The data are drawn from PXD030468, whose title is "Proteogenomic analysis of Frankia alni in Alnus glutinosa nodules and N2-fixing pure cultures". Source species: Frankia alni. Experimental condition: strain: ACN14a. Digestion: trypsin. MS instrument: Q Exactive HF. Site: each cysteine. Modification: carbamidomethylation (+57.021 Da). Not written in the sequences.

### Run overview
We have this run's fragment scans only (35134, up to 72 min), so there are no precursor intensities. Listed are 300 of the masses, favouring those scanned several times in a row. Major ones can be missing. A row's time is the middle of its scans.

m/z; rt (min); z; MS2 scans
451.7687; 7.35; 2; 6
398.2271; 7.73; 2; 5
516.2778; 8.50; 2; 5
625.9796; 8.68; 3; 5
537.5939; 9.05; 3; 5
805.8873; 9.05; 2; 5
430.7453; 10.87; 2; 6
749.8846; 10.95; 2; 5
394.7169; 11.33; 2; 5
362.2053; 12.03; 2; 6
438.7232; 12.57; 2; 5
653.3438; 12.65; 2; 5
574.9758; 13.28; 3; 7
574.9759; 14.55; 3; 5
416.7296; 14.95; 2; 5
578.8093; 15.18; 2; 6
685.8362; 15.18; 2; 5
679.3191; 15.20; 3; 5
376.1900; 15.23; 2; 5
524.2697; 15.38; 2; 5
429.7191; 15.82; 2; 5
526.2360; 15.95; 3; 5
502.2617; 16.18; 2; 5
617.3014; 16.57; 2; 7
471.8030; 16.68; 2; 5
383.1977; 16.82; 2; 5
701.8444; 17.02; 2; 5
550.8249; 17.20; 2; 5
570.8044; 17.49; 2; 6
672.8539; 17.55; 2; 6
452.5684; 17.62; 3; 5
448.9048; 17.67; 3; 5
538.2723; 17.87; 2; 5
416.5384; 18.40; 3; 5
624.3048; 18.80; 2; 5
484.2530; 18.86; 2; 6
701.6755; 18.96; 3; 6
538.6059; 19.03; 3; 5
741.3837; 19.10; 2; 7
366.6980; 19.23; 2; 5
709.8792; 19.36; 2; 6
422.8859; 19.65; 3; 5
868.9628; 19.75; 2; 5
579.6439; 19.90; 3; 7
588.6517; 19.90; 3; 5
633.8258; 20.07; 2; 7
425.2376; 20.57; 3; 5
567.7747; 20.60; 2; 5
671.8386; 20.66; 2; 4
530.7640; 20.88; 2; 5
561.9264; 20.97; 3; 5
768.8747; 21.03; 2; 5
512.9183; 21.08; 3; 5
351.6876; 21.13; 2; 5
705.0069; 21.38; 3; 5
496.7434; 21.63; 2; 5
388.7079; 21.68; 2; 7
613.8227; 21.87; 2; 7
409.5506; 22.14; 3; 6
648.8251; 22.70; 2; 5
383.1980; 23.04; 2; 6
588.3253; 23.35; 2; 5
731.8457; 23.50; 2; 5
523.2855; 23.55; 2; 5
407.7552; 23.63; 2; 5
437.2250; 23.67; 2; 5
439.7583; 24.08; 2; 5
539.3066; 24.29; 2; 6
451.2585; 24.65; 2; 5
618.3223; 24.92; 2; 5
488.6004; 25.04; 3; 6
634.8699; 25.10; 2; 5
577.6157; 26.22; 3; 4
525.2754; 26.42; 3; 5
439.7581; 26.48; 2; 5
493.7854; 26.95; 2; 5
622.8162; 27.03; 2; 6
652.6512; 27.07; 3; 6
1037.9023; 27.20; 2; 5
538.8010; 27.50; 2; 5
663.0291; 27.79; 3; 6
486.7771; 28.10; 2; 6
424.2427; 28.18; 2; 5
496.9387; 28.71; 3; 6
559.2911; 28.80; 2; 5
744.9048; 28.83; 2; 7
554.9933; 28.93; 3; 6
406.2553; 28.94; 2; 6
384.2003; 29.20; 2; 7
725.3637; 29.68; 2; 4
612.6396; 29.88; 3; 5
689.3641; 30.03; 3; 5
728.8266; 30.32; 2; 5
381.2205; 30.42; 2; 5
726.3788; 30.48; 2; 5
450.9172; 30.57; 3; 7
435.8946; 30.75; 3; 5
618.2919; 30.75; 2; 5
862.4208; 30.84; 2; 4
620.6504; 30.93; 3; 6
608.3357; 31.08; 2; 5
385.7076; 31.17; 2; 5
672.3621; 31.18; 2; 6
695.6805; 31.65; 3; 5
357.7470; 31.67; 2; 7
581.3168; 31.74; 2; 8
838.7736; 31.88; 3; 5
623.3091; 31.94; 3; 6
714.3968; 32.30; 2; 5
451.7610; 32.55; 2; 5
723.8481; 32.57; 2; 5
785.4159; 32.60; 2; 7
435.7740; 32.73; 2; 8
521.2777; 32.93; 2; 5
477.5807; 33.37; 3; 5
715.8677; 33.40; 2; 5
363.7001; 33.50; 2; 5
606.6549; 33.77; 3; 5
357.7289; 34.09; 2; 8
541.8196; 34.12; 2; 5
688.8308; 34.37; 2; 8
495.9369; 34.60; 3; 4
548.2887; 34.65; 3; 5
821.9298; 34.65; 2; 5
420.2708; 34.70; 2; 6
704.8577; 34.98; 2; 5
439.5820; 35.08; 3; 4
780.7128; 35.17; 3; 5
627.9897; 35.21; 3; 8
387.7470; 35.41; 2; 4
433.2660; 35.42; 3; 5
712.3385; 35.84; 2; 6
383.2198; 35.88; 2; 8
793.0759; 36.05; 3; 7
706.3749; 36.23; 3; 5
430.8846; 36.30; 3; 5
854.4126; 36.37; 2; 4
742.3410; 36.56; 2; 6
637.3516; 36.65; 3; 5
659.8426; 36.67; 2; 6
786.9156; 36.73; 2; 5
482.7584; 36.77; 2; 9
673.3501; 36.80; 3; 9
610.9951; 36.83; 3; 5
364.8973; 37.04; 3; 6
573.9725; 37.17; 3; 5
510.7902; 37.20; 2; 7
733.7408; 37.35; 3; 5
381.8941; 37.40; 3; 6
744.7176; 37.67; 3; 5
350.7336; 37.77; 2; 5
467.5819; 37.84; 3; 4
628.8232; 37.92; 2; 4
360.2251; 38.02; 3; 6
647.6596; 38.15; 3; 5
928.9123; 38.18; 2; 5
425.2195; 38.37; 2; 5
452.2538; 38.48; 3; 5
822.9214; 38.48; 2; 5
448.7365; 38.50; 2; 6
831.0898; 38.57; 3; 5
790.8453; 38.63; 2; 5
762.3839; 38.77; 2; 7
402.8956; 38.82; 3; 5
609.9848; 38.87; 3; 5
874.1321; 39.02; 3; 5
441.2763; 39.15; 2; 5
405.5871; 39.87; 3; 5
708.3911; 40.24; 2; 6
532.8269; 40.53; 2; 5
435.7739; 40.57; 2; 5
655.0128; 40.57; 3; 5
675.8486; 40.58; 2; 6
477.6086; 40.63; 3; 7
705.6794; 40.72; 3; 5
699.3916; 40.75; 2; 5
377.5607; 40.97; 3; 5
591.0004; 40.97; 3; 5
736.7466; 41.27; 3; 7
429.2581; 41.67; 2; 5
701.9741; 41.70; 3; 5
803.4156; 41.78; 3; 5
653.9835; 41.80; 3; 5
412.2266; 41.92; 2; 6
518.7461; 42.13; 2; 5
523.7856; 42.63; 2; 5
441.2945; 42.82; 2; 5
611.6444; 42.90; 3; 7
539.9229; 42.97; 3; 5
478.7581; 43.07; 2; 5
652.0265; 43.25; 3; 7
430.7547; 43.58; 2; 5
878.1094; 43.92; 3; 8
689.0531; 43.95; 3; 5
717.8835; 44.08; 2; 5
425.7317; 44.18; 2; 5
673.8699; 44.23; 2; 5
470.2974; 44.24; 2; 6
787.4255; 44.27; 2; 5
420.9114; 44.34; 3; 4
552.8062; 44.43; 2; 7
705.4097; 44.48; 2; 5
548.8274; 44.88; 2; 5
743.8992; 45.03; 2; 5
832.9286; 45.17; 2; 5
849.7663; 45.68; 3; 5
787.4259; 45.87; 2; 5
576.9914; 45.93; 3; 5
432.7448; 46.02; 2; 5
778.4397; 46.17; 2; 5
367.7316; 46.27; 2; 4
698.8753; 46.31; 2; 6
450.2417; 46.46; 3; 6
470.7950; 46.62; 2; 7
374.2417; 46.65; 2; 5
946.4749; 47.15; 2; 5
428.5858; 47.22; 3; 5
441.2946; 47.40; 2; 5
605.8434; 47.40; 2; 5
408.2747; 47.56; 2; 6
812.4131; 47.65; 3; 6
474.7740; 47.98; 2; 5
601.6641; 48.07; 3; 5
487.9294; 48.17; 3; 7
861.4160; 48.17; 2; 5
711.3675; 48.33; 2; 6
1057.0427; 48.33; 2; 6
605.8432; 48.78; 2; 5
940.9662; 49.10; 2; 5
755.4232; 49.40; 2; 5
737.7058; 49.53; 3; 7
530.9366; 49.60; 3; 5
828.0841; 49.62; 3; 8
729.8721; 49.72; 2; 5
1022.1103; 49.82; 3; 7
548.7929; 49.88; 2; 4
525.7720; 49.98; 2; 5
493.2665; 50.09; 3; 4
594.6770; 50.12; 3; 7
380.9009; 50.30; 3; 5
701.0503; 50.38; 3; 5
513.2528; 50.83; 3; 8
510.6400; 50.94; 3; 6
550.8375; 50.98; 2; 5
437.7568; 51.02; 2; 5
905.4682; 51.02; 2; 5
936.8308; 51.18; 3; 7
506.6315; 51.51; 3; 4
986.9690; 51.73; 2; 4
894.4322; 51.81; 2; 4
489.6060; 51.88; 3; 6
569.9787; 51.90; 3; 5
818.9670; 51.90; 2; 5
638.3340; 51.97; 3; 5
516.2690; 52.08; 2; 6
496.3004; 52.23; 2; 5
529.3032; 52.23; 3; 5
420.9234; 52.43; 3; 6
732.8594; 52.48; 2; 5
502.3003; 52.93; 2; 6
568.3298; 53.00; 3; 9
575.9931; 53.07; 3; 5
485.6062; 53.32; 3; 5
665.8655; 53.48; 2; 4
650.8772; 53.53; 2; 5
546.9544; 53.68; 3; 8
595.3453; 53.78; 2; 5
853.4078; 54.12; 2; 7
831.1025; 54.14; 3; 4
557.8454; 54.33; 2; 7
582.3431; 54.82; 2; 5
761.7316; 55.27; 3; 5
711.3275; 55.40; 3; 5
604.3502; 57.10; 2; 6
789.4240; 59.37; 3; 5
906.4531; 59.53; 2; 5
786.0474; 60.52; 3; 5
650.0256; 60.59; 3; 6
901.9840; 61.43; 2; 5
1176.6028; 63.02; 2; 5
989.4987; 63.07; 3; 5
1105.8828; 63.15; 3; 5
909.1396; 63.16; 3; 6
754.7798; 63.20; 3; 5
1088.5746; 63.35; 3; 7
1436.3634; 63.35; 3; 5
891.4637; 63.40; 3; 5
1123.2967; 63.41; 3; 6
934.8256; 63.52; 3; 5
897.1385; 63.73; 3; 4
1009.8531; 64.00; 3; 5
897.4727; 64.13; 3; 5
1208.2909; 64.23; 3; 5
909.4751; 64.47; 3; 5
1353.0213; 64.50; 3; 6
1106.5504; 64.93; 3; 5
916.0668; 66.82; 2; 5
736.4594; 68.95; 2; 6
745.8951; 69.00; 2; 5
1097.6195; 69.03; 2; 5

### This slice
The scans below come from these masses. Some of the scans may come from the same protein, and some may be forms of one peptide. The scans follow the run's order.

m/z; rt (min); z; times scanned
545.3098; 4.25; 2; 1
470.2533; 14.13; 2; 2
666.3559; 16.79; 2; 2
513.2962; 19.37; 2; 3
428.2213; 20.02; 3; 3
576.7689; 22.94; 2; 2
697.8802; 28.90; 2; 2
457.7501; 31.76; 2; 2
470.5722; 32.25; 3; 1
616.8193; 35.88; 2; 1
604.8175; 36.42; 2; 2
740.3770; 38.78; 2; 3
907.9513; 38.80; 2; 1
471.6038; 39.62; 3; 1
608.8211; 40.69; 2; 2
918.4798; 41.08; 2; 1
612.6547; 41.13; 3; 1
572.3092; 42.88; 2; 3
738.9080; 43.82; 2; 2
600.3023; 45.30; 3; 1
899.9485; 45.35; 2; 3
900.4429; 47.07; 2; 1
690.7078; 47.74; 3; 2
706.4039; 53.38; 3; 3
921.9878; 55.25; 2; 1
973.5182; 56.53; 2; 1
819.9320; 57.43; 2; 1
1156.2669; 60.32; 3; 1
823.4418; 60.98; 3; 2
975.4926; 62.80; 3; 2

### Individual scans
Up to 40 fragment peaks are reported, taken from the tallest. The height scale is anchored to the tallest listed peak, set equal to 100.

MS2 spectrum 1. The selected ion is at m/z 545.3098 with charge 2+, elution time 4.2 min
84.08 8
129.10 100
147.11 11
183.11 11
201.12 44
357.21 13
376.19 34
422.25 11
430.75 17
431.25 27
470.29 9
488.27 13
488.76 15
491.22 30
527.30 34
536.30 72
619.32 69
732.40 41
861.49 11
Annotation: none made
Rank 1: unidentified

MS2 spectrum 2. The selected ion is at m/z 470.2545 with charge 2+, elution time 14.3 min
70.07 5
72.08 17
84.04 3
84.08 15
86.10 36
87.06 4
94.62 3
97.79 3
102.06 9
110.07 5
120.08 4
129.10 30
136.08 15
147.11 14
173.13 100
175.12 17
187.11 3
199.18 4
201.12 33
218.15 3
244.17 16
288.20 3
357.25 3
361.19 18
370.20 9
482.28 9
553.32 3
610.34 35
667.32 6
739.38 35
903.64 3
Annotation:
a2: 173.13
immonium L/I: 86.10
y6: 610.34
y7: 739.38
b2: 201.12
y7-H2O 2+: 361.19
y1: 175.12
y7 2+: 370.20
y4: 482.28
immonium E: 102.06
immonium H: 110.07
y2: 288.20
y5: 553.32
immonium E-H2O: 84.04
Rank 1: SLEGAGHLR - almost certain, 99%
From: Threonine--tRNA ligase (thrS, Q0RTX6)

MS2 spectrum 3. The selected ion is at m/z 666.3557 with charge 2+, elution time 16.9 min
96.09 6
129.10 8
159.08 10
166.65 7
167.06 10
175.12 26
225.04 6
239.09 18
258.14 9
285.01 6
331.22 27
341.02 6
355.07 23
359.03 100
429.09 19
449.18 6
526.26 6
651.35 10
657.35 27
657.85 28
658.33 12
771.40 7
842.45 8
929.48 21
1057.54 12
Annotation: none made
Rank 1: no peptide assigned

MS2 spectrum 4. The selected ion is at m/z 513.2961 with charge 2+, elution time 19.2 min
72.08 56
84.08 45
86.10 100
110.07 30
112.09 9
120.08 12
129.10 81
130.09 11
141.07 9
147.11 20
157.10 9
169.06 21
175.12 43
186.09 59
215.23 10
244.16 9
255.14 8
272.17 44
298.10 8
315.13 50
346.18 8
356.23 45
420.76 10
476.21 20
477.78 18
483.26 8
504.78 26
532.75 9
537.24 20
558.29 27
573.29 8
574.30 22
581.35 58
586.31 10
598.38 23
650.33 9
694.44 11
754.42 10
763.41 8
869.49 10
Annotation:
immonium L/I: 86.10
b2: 186.09
y5-NH3: 581.35
b3: 315.13
y6 2+: 356.23
y2: 272.17
y1: 175.12
parent-NH3 2+: 504.78
y5: 598.38
b2-NH3: 169.06
y8 2+: 477.78
y6-NH3: 694.44
y7 2+: 420.76
b7: 754.42
immonium R-NH3: 112.09
b3-NH3: 298.10
y2-NH3: 255.14
Rank 1: ANELGLRPR - almost certain, 99%
From: 3-ketoacyl-CoA thiolase (Thiolase I, acetyl-CoA transferase) (fadA, Q0RG14)
Probably mixed in: NGHVEIIANDQGNR [z=3] - y3 346.18, b5 537.24, b6 650.33, b7 763.41

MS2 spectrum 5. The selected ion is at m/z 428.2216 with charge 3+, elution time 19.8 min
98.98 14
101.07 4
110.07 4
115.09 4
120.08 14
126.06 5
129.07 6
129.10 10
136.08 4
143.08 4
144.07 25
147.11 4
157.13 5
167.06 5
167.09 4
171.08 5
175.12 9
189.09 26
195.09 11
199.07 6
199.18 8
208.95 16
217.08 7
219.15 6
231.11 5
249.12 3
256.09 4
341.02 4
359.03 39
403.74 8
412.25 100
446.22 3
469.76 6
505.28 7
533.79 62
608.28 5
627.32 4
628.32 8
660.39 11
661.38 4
Annotation:
y7 2+: 412.25
y10 2+: 533.79
a2: 189.09
y1: 175.12
y7-NH3 2+: 403.74
y9 2+: 505.28
b2: 217.08
b2-H2O: 199.07
int. GA: 129.07
y8 2+: 469.76
int. GA-CO: 101.07
b3-H2O: 256.09
Rank 1: DTGADPARLNPR - highly likely, 90%
From: 3-ketoacyl-CoA thiolase (Thiolase I, acetyl-CoA transferase) (fadA, Q0RG14)

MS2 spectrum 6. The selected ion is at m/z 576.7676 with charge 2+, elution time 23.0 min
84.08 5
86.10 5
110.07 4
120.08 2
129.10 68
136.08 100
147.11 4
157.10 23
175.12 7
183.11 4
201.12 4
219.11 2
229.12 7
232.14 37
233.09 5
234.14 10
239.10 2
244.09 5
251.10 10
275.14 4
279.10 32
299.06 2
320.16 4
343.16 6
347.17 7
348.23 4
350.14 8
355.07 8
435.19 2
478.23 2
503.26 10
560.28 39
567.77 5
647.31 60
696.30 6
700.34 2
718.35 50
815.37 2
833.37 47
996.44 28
Annotation:
immonium Y: 136.08
a2: 129.10
y7: 647.31
y8: 718.35
y9: 833.37
y6: 560.28
y2: 232.14
int. YD: 279.10
y10: 996.44
b2: 157.10
y5: 503.26
int. YD-CO: 251.10
int. YDA: 350.14
y3: 347.17
y1: 175.12
parent-H2O 2+: 567.77
b3: 320.16
y9-H2O: 815.37
b4: 435.19
y8-H2O: 700.34
Rank 1: GVYDASGGVDGR - almost certain, 99%
From: Transaldolase (tal, Q0RH18)

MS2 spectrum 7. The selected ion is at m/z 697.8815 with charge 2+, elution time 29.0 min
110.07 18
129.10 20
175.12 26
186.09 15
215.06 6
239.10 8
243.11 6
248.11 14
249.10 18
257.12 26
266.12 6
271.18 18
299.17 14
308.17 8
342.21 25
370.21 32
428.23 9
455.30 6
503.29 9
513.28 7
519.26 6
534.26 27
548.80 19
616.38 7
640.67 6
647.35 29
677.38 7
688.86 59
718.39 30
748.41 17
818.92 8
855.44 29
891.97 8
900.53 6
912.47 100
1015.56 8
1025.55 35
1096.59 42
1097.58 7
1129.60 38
Annotation:
y10: 912.47
y12: 1096.59
y11: 1025.55
b5: 370.21
y8: 718.39
y7: 647.35
y9: 855.44
y6: 534.26
y1: 175.12
a5: 342.21
y12 2+: 548.80
a4: 271.18
immonium H: 110.07
b9: 748.41
b3: 186.09
b4: 299.17
y9 2+: 428.23
int. LGH: 308.17
y11 2+: 513.28
b8: 677.38
Rank 1: GGAIALGHALGGSGTR - almost certain, 99%
From: 3-ketoacyl-CoA thiolase (Thiolase I, acetyl-CoA transferase) (fadA, Q0RG14)
Probably mixed in: QHNDANVLSLGAR [z=2] - b2 266.12, y5 503.29, y6 616.38, y9 900.53, y10 1015.56, y11 1129.60

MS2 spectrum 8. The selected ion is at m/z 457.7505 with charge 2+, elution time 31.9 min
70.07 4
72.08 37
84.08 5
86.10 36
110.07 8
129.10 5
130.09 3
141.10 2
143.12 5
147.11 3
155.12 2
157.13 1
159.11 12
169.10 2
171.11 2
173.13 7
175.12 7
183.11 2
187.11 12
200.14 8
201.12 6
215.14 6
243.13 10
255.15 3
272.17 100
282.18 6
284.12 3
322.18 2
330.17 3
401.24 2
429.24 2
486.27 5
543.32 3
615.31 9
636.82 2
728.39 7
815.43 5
Annotation:
y2: 272.17
immonium V: 72.08
immonium L/I: 86.10
b2: 187.11
a2: 159.11
int. LE: 243.13
y5: 615.31
int. SL-CO: 173.13
y1: 175.12
y6: 728.39
b3-H2O: 282.18
int. SL: 201.12
int. LE-CO: 215.14
y7: 815.43
y4: 486.27
immonium P: 70.07
y2-NH3: 255.15
int. SLE: 330.17
b4: 429.24
int. SL-H2O: 183.11
b2-H2O: 169.10
a4: 401.24
Rank 1: VSLEVDPR - almost certain, 99%
From: Transaldolase (tal, Q0RH18)

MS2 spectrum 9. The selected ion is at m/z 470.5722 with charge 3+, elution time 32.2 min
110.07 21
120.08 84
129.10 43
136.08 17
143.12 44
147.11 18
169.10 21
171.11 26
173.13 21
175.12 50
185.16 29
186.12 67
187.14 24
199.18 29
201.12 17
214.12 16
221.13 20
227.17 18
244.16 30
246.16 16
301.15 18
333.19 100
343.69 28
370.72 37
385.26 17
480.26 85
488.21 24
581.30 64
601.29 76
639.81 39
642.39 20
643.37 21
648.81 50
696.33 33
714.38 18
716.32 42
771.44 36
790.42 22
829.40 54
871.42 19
Annotation:
y3: 333.19
y4: 480.26
immonium F: 120.08
b5: 601.29
y5: 581.30
b7: 829.40
y11 2+: 648.81
y1: 175.12
y11-H2O 2+: 639.81
y6: 696.33
int. SRED: 488.21
a2: 173.13
b5 2+: 301.15
b6: 714.38
b2: 201.12
y2: 246.16
Rank 1: ISREDLDTFSAR - almost certain, 99%
From: 3-ketoacyl-CoA thiolase (Thiolase I, acetyl-CoA transferase) (fadA, Q0RG14)

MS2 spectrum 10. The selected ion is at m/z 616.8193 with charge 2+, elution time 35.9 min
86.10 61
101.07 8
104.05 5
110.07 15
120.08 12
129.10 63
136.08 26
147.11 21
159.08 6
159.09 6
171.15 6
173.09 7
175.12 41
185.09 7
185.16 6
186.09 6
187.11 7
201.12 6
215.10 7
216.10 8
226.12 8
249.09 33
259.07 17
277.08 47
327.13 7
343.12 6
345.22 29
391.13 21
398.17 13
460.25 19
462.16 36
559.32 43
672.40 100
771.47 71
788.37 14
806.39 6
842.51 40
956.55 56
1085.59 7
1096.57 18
Annotation:
y6: 672.40
y7: 771.47
immonium L/I: 86.10
y9: 956.55
b2: 277.08
y5: 559.32
y1: 175.12
y8: 842.51
b4: 462.16
a2: 249.09
y3: 345.22
b3: 391.13
y4: 460.25
b2-H2O: 259.07
b4-CH4SO: 398.17
y10: 1085.59
int. VD-CO: 187.11
int. VD: 215.10
b3-CH4SO: 327.13
int. NA: 186.09
immonium M: 104.05
Rank 1: M[Oxidation]ENAVIVDAVR - almost certain, 99%
From: 3-ketoacyl-CoA thiolase (Thiolase I, acetyl-CoA transferase) (fadA, Q0RG14)

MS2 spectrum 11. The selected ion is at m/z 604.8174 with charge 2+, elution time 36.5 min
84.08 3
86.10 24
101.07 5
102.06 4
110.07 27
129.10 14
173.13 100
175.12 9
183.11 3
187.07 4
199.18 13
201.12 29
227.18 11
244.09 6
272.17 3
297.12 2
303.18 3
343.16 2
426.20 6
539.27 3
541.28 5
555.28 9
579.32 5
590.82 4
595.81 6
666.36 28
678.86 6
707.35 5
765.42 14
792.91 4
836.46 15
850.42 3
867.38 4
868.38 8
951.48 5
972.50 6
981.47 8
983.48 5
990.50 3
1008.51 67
Annotation:
a2: 173.13
y9: 1008.51
b2: 201.12
y5: 666.36
immonium L/I: 86.10
y7: 836.46
y6: 765.42
y1: 175.12
int. GDA: 244.09
parent-H2O 2+: 595.81
b5-H2O: 426.20
immonium Q: 101.07
y8: 951.48
y4: 579.32
int. DA: 187.07
y9-H2O: 990.50
y2: 303.18
b2-H2O: 183.11
int. VGDA: 343.16
Rank 1: TVGDAVSYIQR - almost certain, 99%
From: Acyl carrier protein (acpP, Q0RE12)

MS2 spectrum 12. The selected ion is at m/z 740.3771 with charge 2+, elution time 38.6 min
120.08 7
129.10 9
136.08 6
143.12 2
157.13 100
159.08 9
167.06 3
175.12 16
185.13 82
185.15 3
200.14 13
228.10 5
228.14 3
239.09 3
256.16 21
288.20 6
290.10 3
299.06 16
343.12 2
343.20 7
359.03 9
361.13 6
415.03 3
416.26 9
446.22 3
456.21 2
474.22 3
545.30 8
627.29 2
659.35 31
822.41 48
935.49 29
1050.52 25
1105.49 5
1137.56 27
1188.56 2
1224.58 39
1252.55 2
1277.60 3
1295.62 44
Annotation:
a2: 157.13
b2: 185.13
y6: 822.41
y11: 1295.62
y10: 1224.58
y5: 659.35
y7: 935.49
y9: 1137.56
y8: 1050.52
b3: 256.16
y1: 175.12
int. AS: 159.08
y3: 416.26
y4: 545.30
b4: 343.20
int. ASSD: 361.13
y2: 288.20
immonium Y: 136.08
int. SSD: 290.10
y11-H2O: 1277.60
Rank 1: AIASSDLYNEQLR - almost certain, 99%
From: Transaldolase (tal, Q0RH18)

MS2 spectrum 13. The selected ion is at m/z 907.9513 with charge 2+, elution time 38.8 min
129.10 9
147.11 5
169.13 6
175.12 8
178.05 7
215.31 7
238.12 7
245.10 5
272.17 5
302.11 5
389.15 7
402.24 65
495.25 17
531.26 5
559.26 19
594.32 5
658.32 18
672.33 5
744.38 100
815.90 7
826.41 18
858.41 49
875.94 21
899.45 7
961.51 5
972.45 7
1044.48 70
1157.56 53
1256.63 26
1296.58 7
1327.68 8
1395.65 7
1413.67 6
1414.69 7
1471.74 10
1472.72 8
Annotation:
y7: 744.38
y10: 1044.48
y11: 1157.56
y17 2+: 858.41
y12: 1256.63
parent-CH4SO 2+: 875.94
b6: 559.26
b7: 658.32
y17-CH4SO 2+: 826.41
b6-CH4SO: 495.25
y15: 1471.74
y13: 1327.68
y1: 175.12
parent-NH3 2+: 899.45
y14: 1414.69
int. PM[Oxidation]GS: 389.15
a2: 169.13
a6: 531.26
int. PM[Oxidation]: 245.10
b7-CH4SO: 594.32
int. PM[Oxidation]G: 302.11
Rank 1: VPM[Oxidation]GSAVIGQDPNGPGFR - highly likely, 90%
From: 3-ketoacyl-CoA thiolase (Thiolase I, acetyl-CoA transferase) (fadA, Q0RG14)

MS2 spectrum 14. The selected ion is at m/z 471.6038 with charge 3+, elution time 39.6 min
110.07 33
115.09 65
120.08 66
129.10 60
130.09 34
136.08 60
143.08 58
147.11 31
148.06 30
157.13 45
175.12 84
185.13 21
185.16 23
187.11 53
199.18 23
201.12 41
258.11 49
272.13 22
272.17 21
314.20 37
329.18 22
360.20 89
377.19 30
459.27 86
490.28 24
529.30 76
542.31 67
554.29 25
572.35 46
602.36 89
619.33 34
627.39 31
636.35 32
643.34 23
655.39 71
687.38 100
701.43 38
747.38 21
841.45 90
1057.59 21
Annotation:
y6: 687.38
b8: 841.45
y3: 360.20
y4: 459.27
y1: 175.12
b6: 655.39
b5: 542.31
y5: 572.35
Rank 1: LRTGNLADLVANR - almost certain, 99%
From: Transaldolase (tal, Q0RH18)

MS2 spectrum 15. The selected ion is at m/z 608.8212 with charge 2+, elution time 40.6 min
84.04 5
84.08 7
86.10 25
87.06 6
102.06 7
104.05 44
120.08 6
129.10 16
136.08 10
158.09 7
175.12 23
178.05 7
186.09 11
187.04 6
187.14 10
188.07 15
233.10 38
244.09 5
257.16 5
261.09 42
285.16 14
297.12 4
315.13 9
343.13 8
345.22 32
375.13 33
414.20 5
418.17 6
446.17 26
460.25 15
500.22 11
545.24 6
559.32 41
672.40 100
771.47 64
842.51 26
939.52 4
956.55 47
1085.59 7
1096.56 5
Relative to scan 10, the neutral mass is about 16.00 Da lighter. The peaks in common include that scan's y3, y4, y5, y6, y7, y8, y9 and y10. Shifted by that mass: scan 10's b2 to 261.09, b3 to 375.13, b4 to 446.17.
Annotation:
y6: 672.40
y7: 771.47
y9: 956.55
immonium M: 104.05
b2: 261.09
y5: 559.32
a2: 233.10
b3: 375.13
y3: 345.22
y8: 842.51
b4: 446.17
immonium L/I: 86.10
y1: 175.12
y4: 460.25
int. NAV: 285.16
int. NA: 186.09
int. ENA: 315.13
y1-NH3: 158.09
immonium E: 102.06
y10: 1085.59
a4: 418.17
immonium N: 87.06
b5: 545.24
int. EN: 244.09
immonium E-H2O: 84.04
int. ENAV: 414.20
y2-NH3: 257.16
y9-NH3: 939.52
int. ENA-H2O: 297.12
Rank 1: MENAVIVDAVR - almost certain, 99%
From: 3-ketoacyl-CoA thiolase (Thiolase I, acetyl-CoA transferase) (fadA, Q0RG14)

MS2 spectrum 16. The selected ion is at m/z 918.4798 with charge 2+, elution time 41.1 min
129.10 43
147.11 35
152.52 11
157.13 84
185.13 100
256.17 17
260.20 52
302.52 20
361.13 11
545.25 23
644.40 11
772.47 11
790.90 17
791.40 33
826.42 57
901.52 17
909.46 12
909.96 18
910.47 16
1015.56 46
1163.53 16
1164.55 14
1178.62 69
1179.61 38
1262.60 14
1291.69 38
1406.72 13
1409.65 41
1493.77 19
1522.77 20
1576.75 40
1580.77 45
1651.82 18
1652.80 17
Relative to scan 12, this peptide measures about 356.21 Da heavier. Shared peaks include that scan's b2 and b3. Shifted by that mass: scan 12's y2 to 644.40 (y5 here), y3 to 772.47 (y6 here), y4 to 901.52 (y7 here), y5 to 1015.56 (y8 here), y6 to 1178.62 (y9 here).
Annotation:
b2: 185.13
a2: 157.13
y9: 1178.62
y14 2+: 826.42
y2: 260.20
y8: 1015.56
y13: 1580.77
y1-H2O: 129.10
b14: 1576.75
y10: 1291.69
y1: 147.11
b6: 545.25
y12: 1493.77
parent-NH3 2+: 909.96
y14: 1651.82
b3: 256.17
y7: 901.52
y13 2+: 790.90
y11: 1406.72
parent-H2O 2+: 909.46
int. ASSD: 361.13
y6: 772.47
y5: 644.40
Rank 1: AIASSDLYNEQLRDLK - almost certain, 99%
From: Transaldolase (tal, Q0RH18)

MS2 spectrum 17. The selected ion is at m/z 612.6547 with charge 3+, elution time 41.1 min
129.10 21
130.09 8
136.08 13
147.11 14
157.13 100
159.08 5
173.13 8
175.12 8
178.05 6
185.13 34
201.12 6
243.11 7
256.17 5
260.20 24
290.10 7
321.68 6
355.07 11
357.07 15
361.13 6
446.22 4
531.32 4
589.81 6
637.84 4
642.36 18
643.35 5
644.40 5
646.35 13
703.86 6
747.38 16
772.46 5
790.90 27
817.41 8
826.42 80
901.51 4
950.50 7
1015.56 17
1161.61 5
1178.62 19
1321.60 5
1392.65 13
The same neutral mass as scan 16, at another charge and at about the same time. The peaks in common include scan 16's y2, y5, y6, y7, y8, y9, y13 2+ and y14 2+.
Annotation:
a2: 157.13
y14 2+: 826.42
b2: 185.13
y13 2+: 790.90
y2: 260.20
y1-H2O: 129.10
y9: 1178.62
y8: 1015.56
y12 2+: 747.38
y1: 147.11
y10 2+: 646.35
immonium Y: 136.08
y1-NH3: 130.09
y14-H2O 2+: 817.41
int. SSD: 290.10
int. ASSD: 361.13
y9 2+: 589.81
y11 2+: 703.86
int. AS: 159.08
y5: 644.40
y6: 772.46
b3: 256.17
y4: 531.32
y10-NH3 2+: 637.84
y7: 901.51
Rank 1: AIASSDLYNEQLRDLK - almost certain, 99%
From: Transaldolase (tal, Q0RH18)

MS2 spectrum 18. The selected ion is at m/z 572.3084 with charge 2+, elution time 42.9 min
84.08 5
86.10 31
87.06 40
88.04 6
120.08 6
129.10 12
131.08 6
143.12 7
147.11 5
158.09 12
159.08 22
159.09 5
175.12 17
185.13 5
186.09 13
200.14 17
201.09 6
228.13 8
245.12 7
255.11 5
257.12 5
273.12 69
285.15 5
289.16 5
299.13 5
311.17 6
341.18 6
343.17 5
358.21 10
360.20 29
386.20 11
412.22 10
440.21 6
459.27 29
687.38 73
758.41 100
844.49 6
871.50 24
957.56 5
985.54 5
Relative to scan 14, this peptide measures about 269.19 Da lighter. Recurring here: scan 14's y1, y3, y4 and y6. Moved by the same mass: that scan's b5 to 273.12 (b3 here), b6 to 386.20 (b4 here).
Annotation:
y7: 758.41
y6: 687.38
b3: 273.12
immonium N: 87.06
immonium L/I: 86.10
y3: 360.20
y4: 459.27
y8: 871.50
b2: 159.08
int. NL-CO: 200.14
y1: 175.12
int. AN: 186.09
y1-NH3: 158.09
b4: 386.20
a4: 358.21
int. NL: 228.13
a3: 245.12
a2: 131.08
immonium D: 88.04
b5-NH3: 440.21
y2: 289.16
y3-NH3: 343.17
y9: 985.54
int. GNL: 285.15
b3-H2O: 255.11
int. LA: 185.13
Rank 1: TGNLADLVANR - almost certain, 99%
From: Transaldolase (tal, Q0RH18)

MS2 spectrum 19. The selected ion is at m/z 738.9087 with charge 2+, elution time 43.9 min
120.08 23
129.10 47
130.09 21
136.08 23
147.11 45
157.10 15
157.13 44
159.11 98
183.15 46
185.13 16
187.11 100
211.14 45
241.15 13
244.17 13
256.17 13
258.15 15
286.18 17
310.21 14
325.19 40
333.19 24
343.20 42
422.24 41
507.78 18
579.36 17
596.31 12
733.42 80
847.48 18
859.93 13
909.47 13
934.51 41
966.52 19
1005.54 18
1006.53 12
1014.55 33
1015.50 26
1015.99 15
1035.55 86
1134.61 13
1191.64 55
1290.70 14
Annotation:
b2: 187.11
a2: 159.11
y9: 1035.55
y6: 733.42
y11: 1191.64
y1-H2O: 129.10
y1: 147.11
b4: 343.20
y8: 934.51
y3: 422.24
b4-H2O: 325.19
immonium F: 120.08
y1-NH3: 130.09
y7: 847.48
b3: 286.18
y2-NH3: 258.15
int. VG: 157.10
y12: 1290.70
y10: 1134.61
int. VVG: 256.17
Rank 1: SVVGVTSNPTIFQK - almost certain, 99%
From: Transaldolase (tal, Q0RH18)

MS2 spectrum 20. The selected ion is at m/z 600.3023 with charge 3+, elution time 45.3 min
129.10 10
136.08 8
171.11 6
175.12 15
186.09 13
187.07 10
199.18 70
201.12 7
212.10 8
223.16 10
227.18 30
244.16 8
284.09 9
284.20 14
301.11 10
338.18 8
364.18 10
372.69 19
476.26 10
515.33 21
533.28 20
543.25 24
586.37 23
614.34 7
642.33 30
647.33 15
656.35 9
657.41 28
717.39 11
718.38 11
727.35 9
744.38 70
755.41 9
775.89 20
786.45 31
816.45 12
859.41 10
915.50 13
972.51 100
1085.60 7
Compared with scan 13, the neutral mass is about 16.00 Da lighter. The peaks in common include that scan's y1 and y7. Shifted by that mass: that scan's b6 to 543.25, b7 to 642.33.
Annotation:
y7: 744.38
b7: 642.33
b6: 543.25
y5: 533.28
y7 2+: 372.69
y1: 175.12
y6: 647.33
int. AVI: 284.20
int. GQD: 301.11
y7-NH3 2+: 364.18
y4: 476.26
y8: 859.41
b8: 755.41
y7-NH3: 727.35
int. GPG: 212.10
a7: 614.34
Rank 1: VPMGSAVIGQDPNGPGFR - almost certain, 99%
From: 3-ketoacyl-CoA thiolase (Thiolase I, acetyl-CoA transferase) (fadA, Q0RG14)

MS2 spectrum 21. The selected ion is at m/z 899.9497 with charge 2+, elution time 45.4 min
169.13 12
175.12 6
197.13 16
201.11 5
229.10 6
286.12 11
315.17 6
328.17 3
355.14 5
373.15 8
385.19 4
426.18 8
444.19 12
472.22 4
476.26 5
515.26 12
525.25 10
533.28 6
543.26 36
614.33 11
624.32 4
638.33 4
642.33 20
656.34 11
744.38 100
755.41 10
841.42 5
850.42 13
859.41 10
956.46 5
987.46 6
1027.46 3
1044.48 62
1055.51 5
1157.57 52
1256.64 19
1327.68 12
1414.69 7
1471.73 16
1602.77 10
The same neutral mass as scan 20, in a different charge state and at about the same time. Recurring here: scan 20's b6, b7, b8, y1, y4, y5, y7 and y8.
Annotation:
y7: 744.38
y10: 1044.48
y11: 1157.57
b6: 543.26
b7: 642.33
y12: 1256.64
b2: 197.13
y15: 1471.73
y17 2+: 850.42
a6: 515.26
y13: 1327.68
a2: 169.13
int. PMG: 286.12
a7: 614.33
y16: 1602.77
b6-H2O: 525.25
y8: 859.41
b8: 755.41
int. PMGS: 373.15
y1: 175.12
y5: 533.28
y9: 987.46
int. PM: 229.10
int. GSAV: 315.17
b11: 1055.51
y4: 476.26
y17-H2O 2+: 841.42
int. PM-CO: 201.11
b4: 385.19
b5: 472.22
b7-H2O: 624.32
b3: 328.17
y10-NH3: 1027.46
Rank 1: VPMGSAVIGQDPNGPGFR - almost certain, 99%
From: 3-ketoacyl-CoA thiolase (Thiolase I, acetyl-CoA transferase) (fadA, Q0RG14)

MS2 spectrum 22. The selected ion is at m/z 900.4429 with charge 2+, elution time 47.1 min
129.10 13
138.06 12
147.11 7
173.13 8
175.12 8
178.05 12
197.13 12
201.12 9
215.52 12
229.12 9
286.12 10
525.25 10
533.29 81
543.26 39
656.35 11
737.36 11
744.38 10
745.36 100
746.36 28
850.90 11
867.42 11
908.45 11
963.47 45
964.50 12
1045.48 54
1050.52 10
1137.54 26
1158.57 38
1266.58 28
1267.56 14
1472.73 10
Relative to scan 20, this peptide measures about 0.99 Da heavier. Shared peaks include scan 20's b6, y1 and y5. Shifted by that mass: scan 20's y7 to 745.36.
Annotation:
y7: 745.36
y5: 533.29
y10: 1045.48
b6: 543.26
y11: 1158.57
b2: 197.13
y17 2+: 850.90
b6-H2O: 525.25
y15: 1472.73
int. PMG: 286.12
y1: 175.12
Rank 1: VPMGSAVIGQDPN[Deamidated]GPGFR - almost certain, 98%
From: 3-ketoacyl-CoA thiolase (Thiolase I, acetyl-CoA transferase) (fadA, Q0RG14)

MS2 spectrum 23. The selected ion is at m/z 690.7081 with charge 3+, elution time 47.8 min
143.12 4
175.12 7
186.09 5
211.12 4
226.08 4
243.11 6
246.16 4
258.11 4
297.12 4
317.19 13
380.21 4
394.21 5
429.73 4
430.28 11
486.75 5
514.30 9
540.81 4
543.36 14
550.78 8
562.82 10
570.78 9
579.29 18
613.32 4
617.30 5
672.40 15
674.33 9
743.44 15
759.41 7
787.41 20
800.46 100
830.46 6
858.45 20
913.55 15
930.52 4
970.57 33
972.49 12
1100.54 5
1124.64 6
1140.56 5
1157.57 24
Annotation:
y8: 800.46
y10: 970.57
b11: 1157.57
b8: 858.45
b7: 787.41
b11 2+: 579.29
y7: 743.44
y9: 913.55
y6: 672.40
y5: 543.36
y3: 317.19
b9: 972.49
y4: 430.28
b11-NH3 2+: 570.78
b6: 674.33
b10 2+: 550.78
a7: 759.41
y1: 175.12
a8: 830.46
int. NQ: 243.11
b5: 617.30
int. AN: 186.09
b10: 1100.54
b9 2+: 486.75
b7 2+: 394.21
b8 2+: 429.73
b2-NH3: 211.12
int. GAE: 258.11
y2: 246.16
y11-H2O 2+: 540.81
Rank 1: ARYPEGLANQGIGAELIAAR - almost certain, 99%
From: 3-ketoacyl-CoA thiolase (Thiolase I, acetyl-CoA transferase) (fadA, Q0RG14)

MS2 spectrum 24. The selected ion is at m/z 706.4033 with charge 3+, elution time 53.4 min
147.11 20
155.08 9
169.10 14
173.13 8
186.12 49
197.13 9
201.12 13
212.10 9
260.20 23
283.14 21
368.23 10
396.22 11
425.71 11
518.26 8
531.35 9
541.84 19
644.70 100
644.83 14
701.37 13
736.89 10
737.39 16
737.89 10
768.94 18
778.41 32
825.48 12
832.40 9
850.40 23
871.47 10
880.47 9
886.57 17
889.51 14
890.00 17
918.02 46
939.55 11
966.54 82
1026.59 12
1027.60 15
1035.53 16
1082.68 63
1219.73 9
Annotation:
y19 3+: 644.70
y19 2+: 966.54
y10: 1082.68
b2: 186.12
y18 2+: 918.02
y2: 260.20
int. PGGA: 283.14
y1: 147.11
y10 2+: 541.84
y14 2+: 768.94
y17 2+ M+1: 890.00
y8: 886.57
b11: 1035.53
b15 2+: 737.39
b2-NH3: 169.10
y17 2+: 889.51
int. LS: 201.12
y15 2+: 825.48
int. PGGAL: 396.22
b18-NH3 2+: 871.47
int. PGG: 212.10
y5: 531.35
int. PG: 155.08
int. PV: 197.13
y11: 1219.73
b10-H2O: 880.47
int. LS-CO: 173.13
b11 2+: 518.26
Rank 1: GKPGGALSETHPVELLATVLK - almost certain, 99%
From: 3-ketoacyl-CoA thiolase (Thiolase I, acetyl-CoA transferase) (fadA, Q0RG14)

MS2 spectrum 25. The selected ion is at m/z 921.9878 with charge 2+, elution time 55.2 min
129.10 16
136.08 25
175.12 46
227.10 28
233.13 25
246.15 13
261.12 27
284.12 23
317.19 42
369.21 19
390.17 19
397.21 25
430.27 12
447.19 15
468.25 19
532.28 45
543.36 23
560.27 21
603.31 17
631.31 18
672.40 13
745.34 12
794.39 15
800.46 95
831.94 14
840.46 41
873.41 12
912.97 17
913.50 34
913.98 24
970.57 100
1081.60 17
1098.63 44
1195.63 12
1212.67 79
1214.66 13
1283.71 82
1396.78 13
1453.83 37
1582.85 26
Relative to scan 23, this peptide measures about 227.14 Da lighter. Shared peaks include scan 23's y1, y2, y3, y4, y5, y6, y8 and y10. Shifted by that mass: scan 23's b5 to 390.17 (b3 here), b6 to 447.19 (b4 here), b7 to 560.27 (b5 here), b8 to 631.31 (b6 here), b9 to 745.34 (b7 here).
Annotation:
y10: 970.57
y8: 800.46
y13: 1283.71
y12: 1212.67
y1: 175.12
a5: 532.28
y11: 1098.63
y3: 317.19
y17 2+: 840.46
y15: 1453.83
int. PE: 227.10
b2: 261.12
y16: 1582.85
a2: 233.13
immonium Y: 136.08
int. PEGL: 397.21
int. PEG: 284.12
y5: 543.36
b5: 560.27
b3: 390.17
int. PEGLA: 468.25
b6: 631.31
y11-NH3: 1081.60
a6: 603.31
b4: 447.19
y17-NH3 2+: 831.94
y14: 1396.78
y2: 246.15
y6: 672.40
b8: 873.41
y12-NH3: 1195.63
y4: 430.27
b7: 745.34
Rank 1: YPEGLANQGIGAELIAAR - almost certain, 99%
From: 3-ketoacyl-CoA thiolase (Thiolase I, acetyl-CoA transferase) (fadA, Q0RG14)

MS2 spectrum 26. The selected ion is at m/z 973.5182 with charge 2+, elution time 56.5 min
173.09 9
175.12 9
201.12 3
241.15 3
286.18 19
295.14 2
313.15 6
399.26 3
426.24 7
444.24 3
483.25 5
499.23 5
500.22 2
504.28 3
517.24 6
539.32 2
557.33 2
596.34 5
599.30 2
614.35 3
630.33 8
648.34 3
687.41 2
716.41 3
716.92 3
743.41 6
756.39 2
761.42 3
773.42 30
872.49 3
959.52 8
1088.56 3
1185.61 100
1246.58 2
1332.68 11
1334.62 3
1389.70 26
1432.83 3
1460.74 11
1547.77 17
Annotation:
y11: 1185.61
y7: 773.42
y13: 1389.70
b3: 286.18
y15: 1547.77
y12: 1332.68
y14: 1460.74
y1: 175.12
b2: 173.09
y9: 959.52
b8-H2O: 743.41
b7-H2O: 596.34
y8: 872.49
b4: 399.26
b8: 761.42
int. LS: 201.12
y4: 504.28
b7: 614.35
y10: 1088.56
y7-NH3: 756.39
b6: 557.33
b6-H2O: 539.32
int. PATTID: 599.30
Rank 1: TALLSAGFPESVPATTIDR - almost certain, 99%
From: 3-ketoacyl-CoA thiolase (Thiolase I, acetyl-CoA transferase) (fadA, Q0RG14)

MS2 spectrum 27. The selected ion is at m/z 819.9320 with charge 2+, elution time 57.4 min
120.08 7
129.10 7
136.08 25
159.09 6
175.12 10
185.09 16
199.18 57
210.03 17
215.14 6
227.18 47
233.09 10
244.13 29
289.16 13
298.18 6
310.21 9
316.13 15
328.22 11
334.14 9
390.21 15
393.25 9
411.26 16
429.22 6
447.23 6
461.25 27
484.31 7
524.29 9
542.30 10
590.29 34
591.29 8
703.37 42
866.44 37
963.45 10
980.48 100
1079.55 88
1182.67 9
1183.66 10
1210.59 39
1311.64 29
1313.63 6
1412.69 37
Annotation:
y9: 980.48
y10: 1079.55
a2: 199.18
b2: 227.18
y7: 703.37
y11: 1210.59
y13: 1412.69
y8: 866.44
y6: 590.29
y12: 1311.64
y5: 461.25
immonium Y: 136.08
b4-H2O: 411.26
y4: 390.21
int. TTM-H2O: 316.13
y3: 289.16
b3: 328.22
b5-H2O: 542.30
y1: 175.12
int. TM: 233.09
y9-NH3: 963.45
int. TTM: 334.14
b3-H2O: 310.21
int. LT: 215.14
int. LTTM: 447.23
Rank 1: LLTTMVNYLEATGGR - almost certain, 99%
From: 3-ketoacyl-CoA thiolase (Thiolase I, acetyl-CoA transferase) (fadA, Q0RG14)

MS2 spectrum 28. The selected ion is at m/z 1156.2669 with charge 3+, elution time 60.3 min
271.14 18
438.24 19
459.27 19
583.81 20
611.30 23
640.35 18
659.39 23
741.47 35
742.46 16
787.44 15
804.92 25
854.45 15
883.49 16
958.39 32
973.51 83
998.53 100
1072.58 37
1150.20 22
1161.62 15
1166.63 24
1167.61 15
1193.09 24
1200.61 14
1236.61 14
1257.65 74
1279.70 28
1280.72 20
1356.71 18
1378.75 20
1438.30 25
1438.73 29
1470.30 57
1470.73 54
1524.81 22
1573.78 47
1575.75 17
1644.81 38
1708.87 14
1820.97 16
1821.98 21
Annotation:
b9: 998.53
y9: 973.51
y12: 1257.65
y15: 1573.78
y16: 1644.81
y10: 1072.58
b28-NH3 2+: 1438.73
b12: 1279.70
b15 2+: 804.92
b11: 1166.63
y6: 659.39
int. PALVDD: 611.30
b17 M+1: 1821.98
b11 2+: 583.81
b13: 1378.75
y4: 459.27
b12 2+: 640.35
y13: 1356.71
b8: 883.49
b17: 1820.97
y7: 787.44
b16 2+: 854.45
y11: 1200.61
Rank 1: ALVTRNDLDPALVDDVIAGCVGQVGEQSLNIGR picked at isotope +2 - almost certain, 99%
From: 3-ketoacyl-CoA thiolase (Thiolase I, acetyl-CoA transferase) (fadA, Q0RG14)

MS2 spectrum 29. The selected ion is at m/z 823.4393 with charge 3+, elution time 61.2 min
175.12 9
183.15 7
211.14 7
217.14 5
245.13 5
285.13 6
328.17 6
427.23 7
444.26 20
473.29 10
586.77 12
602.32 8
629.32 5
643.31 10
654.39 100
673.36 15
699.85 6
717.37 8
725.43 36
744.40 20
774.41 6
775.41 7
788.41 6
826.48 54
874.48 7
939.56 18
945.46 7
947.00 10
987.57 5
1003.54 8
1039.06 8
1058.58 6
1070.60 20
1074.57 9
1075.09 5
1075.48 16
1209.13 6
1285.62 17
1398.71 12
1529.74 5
Annotation:
y6: 654.39
y8: 826.48
y7: 725.43
y10: 1070.60
y4: 444.26
y9: 939.56
b12: 1285.62
b10: 1075.48
b13: 1398.71
b11 2+: 586.77
b12 2+: 643.31
y1: 175.12
b6: 717.37
int. PL-CO: 183.15
y4-NH3: 427.23
int. PL: 211.14
b7: 788.41
b13 2+: 699.85
b2: 285.13
y22 3+: 774.41
int. LM-CO: 217.14
int. LM: 245.13
b14: 1529.74
Rank 1: FHTFALAGDDPLLMLTAPIPATR - almost certain, 99%
From: 3-ketoacyl-CoA thiolase (Thiolase I, acetyl-CoA transferase) (fadA, Q0RG14)

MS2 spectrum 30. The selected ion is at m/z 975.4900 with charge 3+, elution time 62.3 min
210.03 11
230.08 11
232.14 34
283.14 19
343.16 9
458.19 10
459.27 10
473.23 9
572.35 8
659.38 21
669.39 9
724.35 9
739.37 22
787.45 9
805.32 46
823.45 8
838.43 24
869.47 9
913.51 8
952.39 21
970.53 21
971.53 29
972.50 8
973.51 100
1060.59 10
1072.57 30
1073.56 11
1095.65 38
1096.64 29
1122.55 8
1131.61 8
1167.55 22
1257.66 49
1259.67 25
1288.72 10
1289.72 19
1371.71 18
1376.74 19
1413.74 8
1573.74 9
Annotation:
y9: 973.51
y12: 1257.66
y2: 232.14
y10: 1072.57
b8: 838.43
b7: 739.37
b11: 1167.55
y6: 659.38
b2: 230.08
y4: 459.27
b4: 458.19
b3: 343.16
y7: 787.45
y5: 572.35
Rank 1: NDLDPALVDDVIAGCVGQVGEQSLNIGR - almost certain, 99%
From: 3-ketoacyl-CoA thiolase (Thiolase I, acetyl-CoA transferase) (fadA, Q0RG14)

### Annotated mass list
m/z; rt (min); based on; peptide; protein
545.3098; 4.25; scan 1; unknown; -
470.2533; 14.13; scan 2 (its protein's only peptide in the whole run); SLEGAGHLR; thrS (rests on one peptide)
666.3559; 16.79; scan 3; unknown; -
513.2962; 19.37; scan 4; ANELGLRPR; fadA
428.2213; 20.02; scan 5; DTGADPARLNPR; fadA
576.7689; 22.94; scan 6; GVYDASGGVDGR; tal
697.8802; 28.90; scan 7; GGAIALGHALGGSGTR; fadA
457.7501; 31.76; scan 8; VSLEVDPR; tal
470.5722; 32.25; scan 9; ISREDLDTFSAR; fadA
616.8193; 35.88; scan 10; M[Oxidation]ENAVIVDAVR; fadA
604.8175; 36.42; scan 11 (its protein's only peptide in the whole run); TVGDAVSYIQR; acpP (rests on one peptide)
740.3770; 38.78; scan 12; AIASSDLYNEQLR; tal
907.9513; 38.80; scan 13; VPM[Oxidation]GSAVIGQDPNGPGFR; fadA
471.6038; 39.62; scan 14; LRTGNLADLVANR; tal
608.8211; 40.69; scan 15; MENAVIVDAVR; fadA
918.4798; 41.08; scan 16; AIASSDLYNEQLRDLK; tal
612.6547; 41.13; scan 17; AIASSDLYNEQLRDLK; tal
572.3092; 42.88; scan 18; TGNLADLVANR; tal
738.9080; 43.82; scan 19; SVVGVTSNPTIFQK; tal
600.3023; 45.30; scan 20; VPMGSAVIGQDPNGPGFR; fadA
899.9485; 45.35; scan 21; VPMGSAVIGQDPNGPGFR; fadA
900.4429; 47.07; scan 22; VPMGSAVIGQDPN[Deamidated]GPGFR; fadA
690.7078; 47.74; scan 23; ARYPEGLANQGIGAELIAAR; fadA
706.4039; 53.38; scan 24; GKPGGALSETHPVELLATVLK; fadA
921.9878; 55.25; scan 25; YPEGLANQGIGAELIAAR; fadA
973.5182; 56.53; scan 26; TALLSAGFPESVPATTIDR; fadA
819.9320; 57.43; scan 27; LLTTMVNYLEATGGR; fadA
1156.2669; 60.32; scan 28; ALVTRNDLDPALVDDVIAGCVGQVGEQSLNIGR picked at isotope +2; fadA
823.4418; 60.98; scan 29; FHTFALAGDDPLLMLTAPIPATR; fadA
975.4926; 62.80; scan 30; NDLDPALVDDVIAGCVGQVGEQSLNIGR; fadA

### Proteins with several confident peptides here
- Scans 4, 5, 7, 9, 10, 13, 15, 20, 21, 22, 23, 24, 25, 26, 27, 28, 29 and 30: 14 peptides of 3-ketoacyl-CoA thiolase (Thiolase I, acetyl-CoA transferase) (fadA, Q0RG14). These scans cover residues 1-11, 17-89, 124-161, 164-175, 269-277, 280-302 and 334-376 of its 397 residues.
- Scans 6, 8, 12, 14, 16, 17, 18 and 19: 7 peptides of Transaldolase (tal, Q0RH18). These scans cover residues 25-67 and 94-113 of its 371 residues.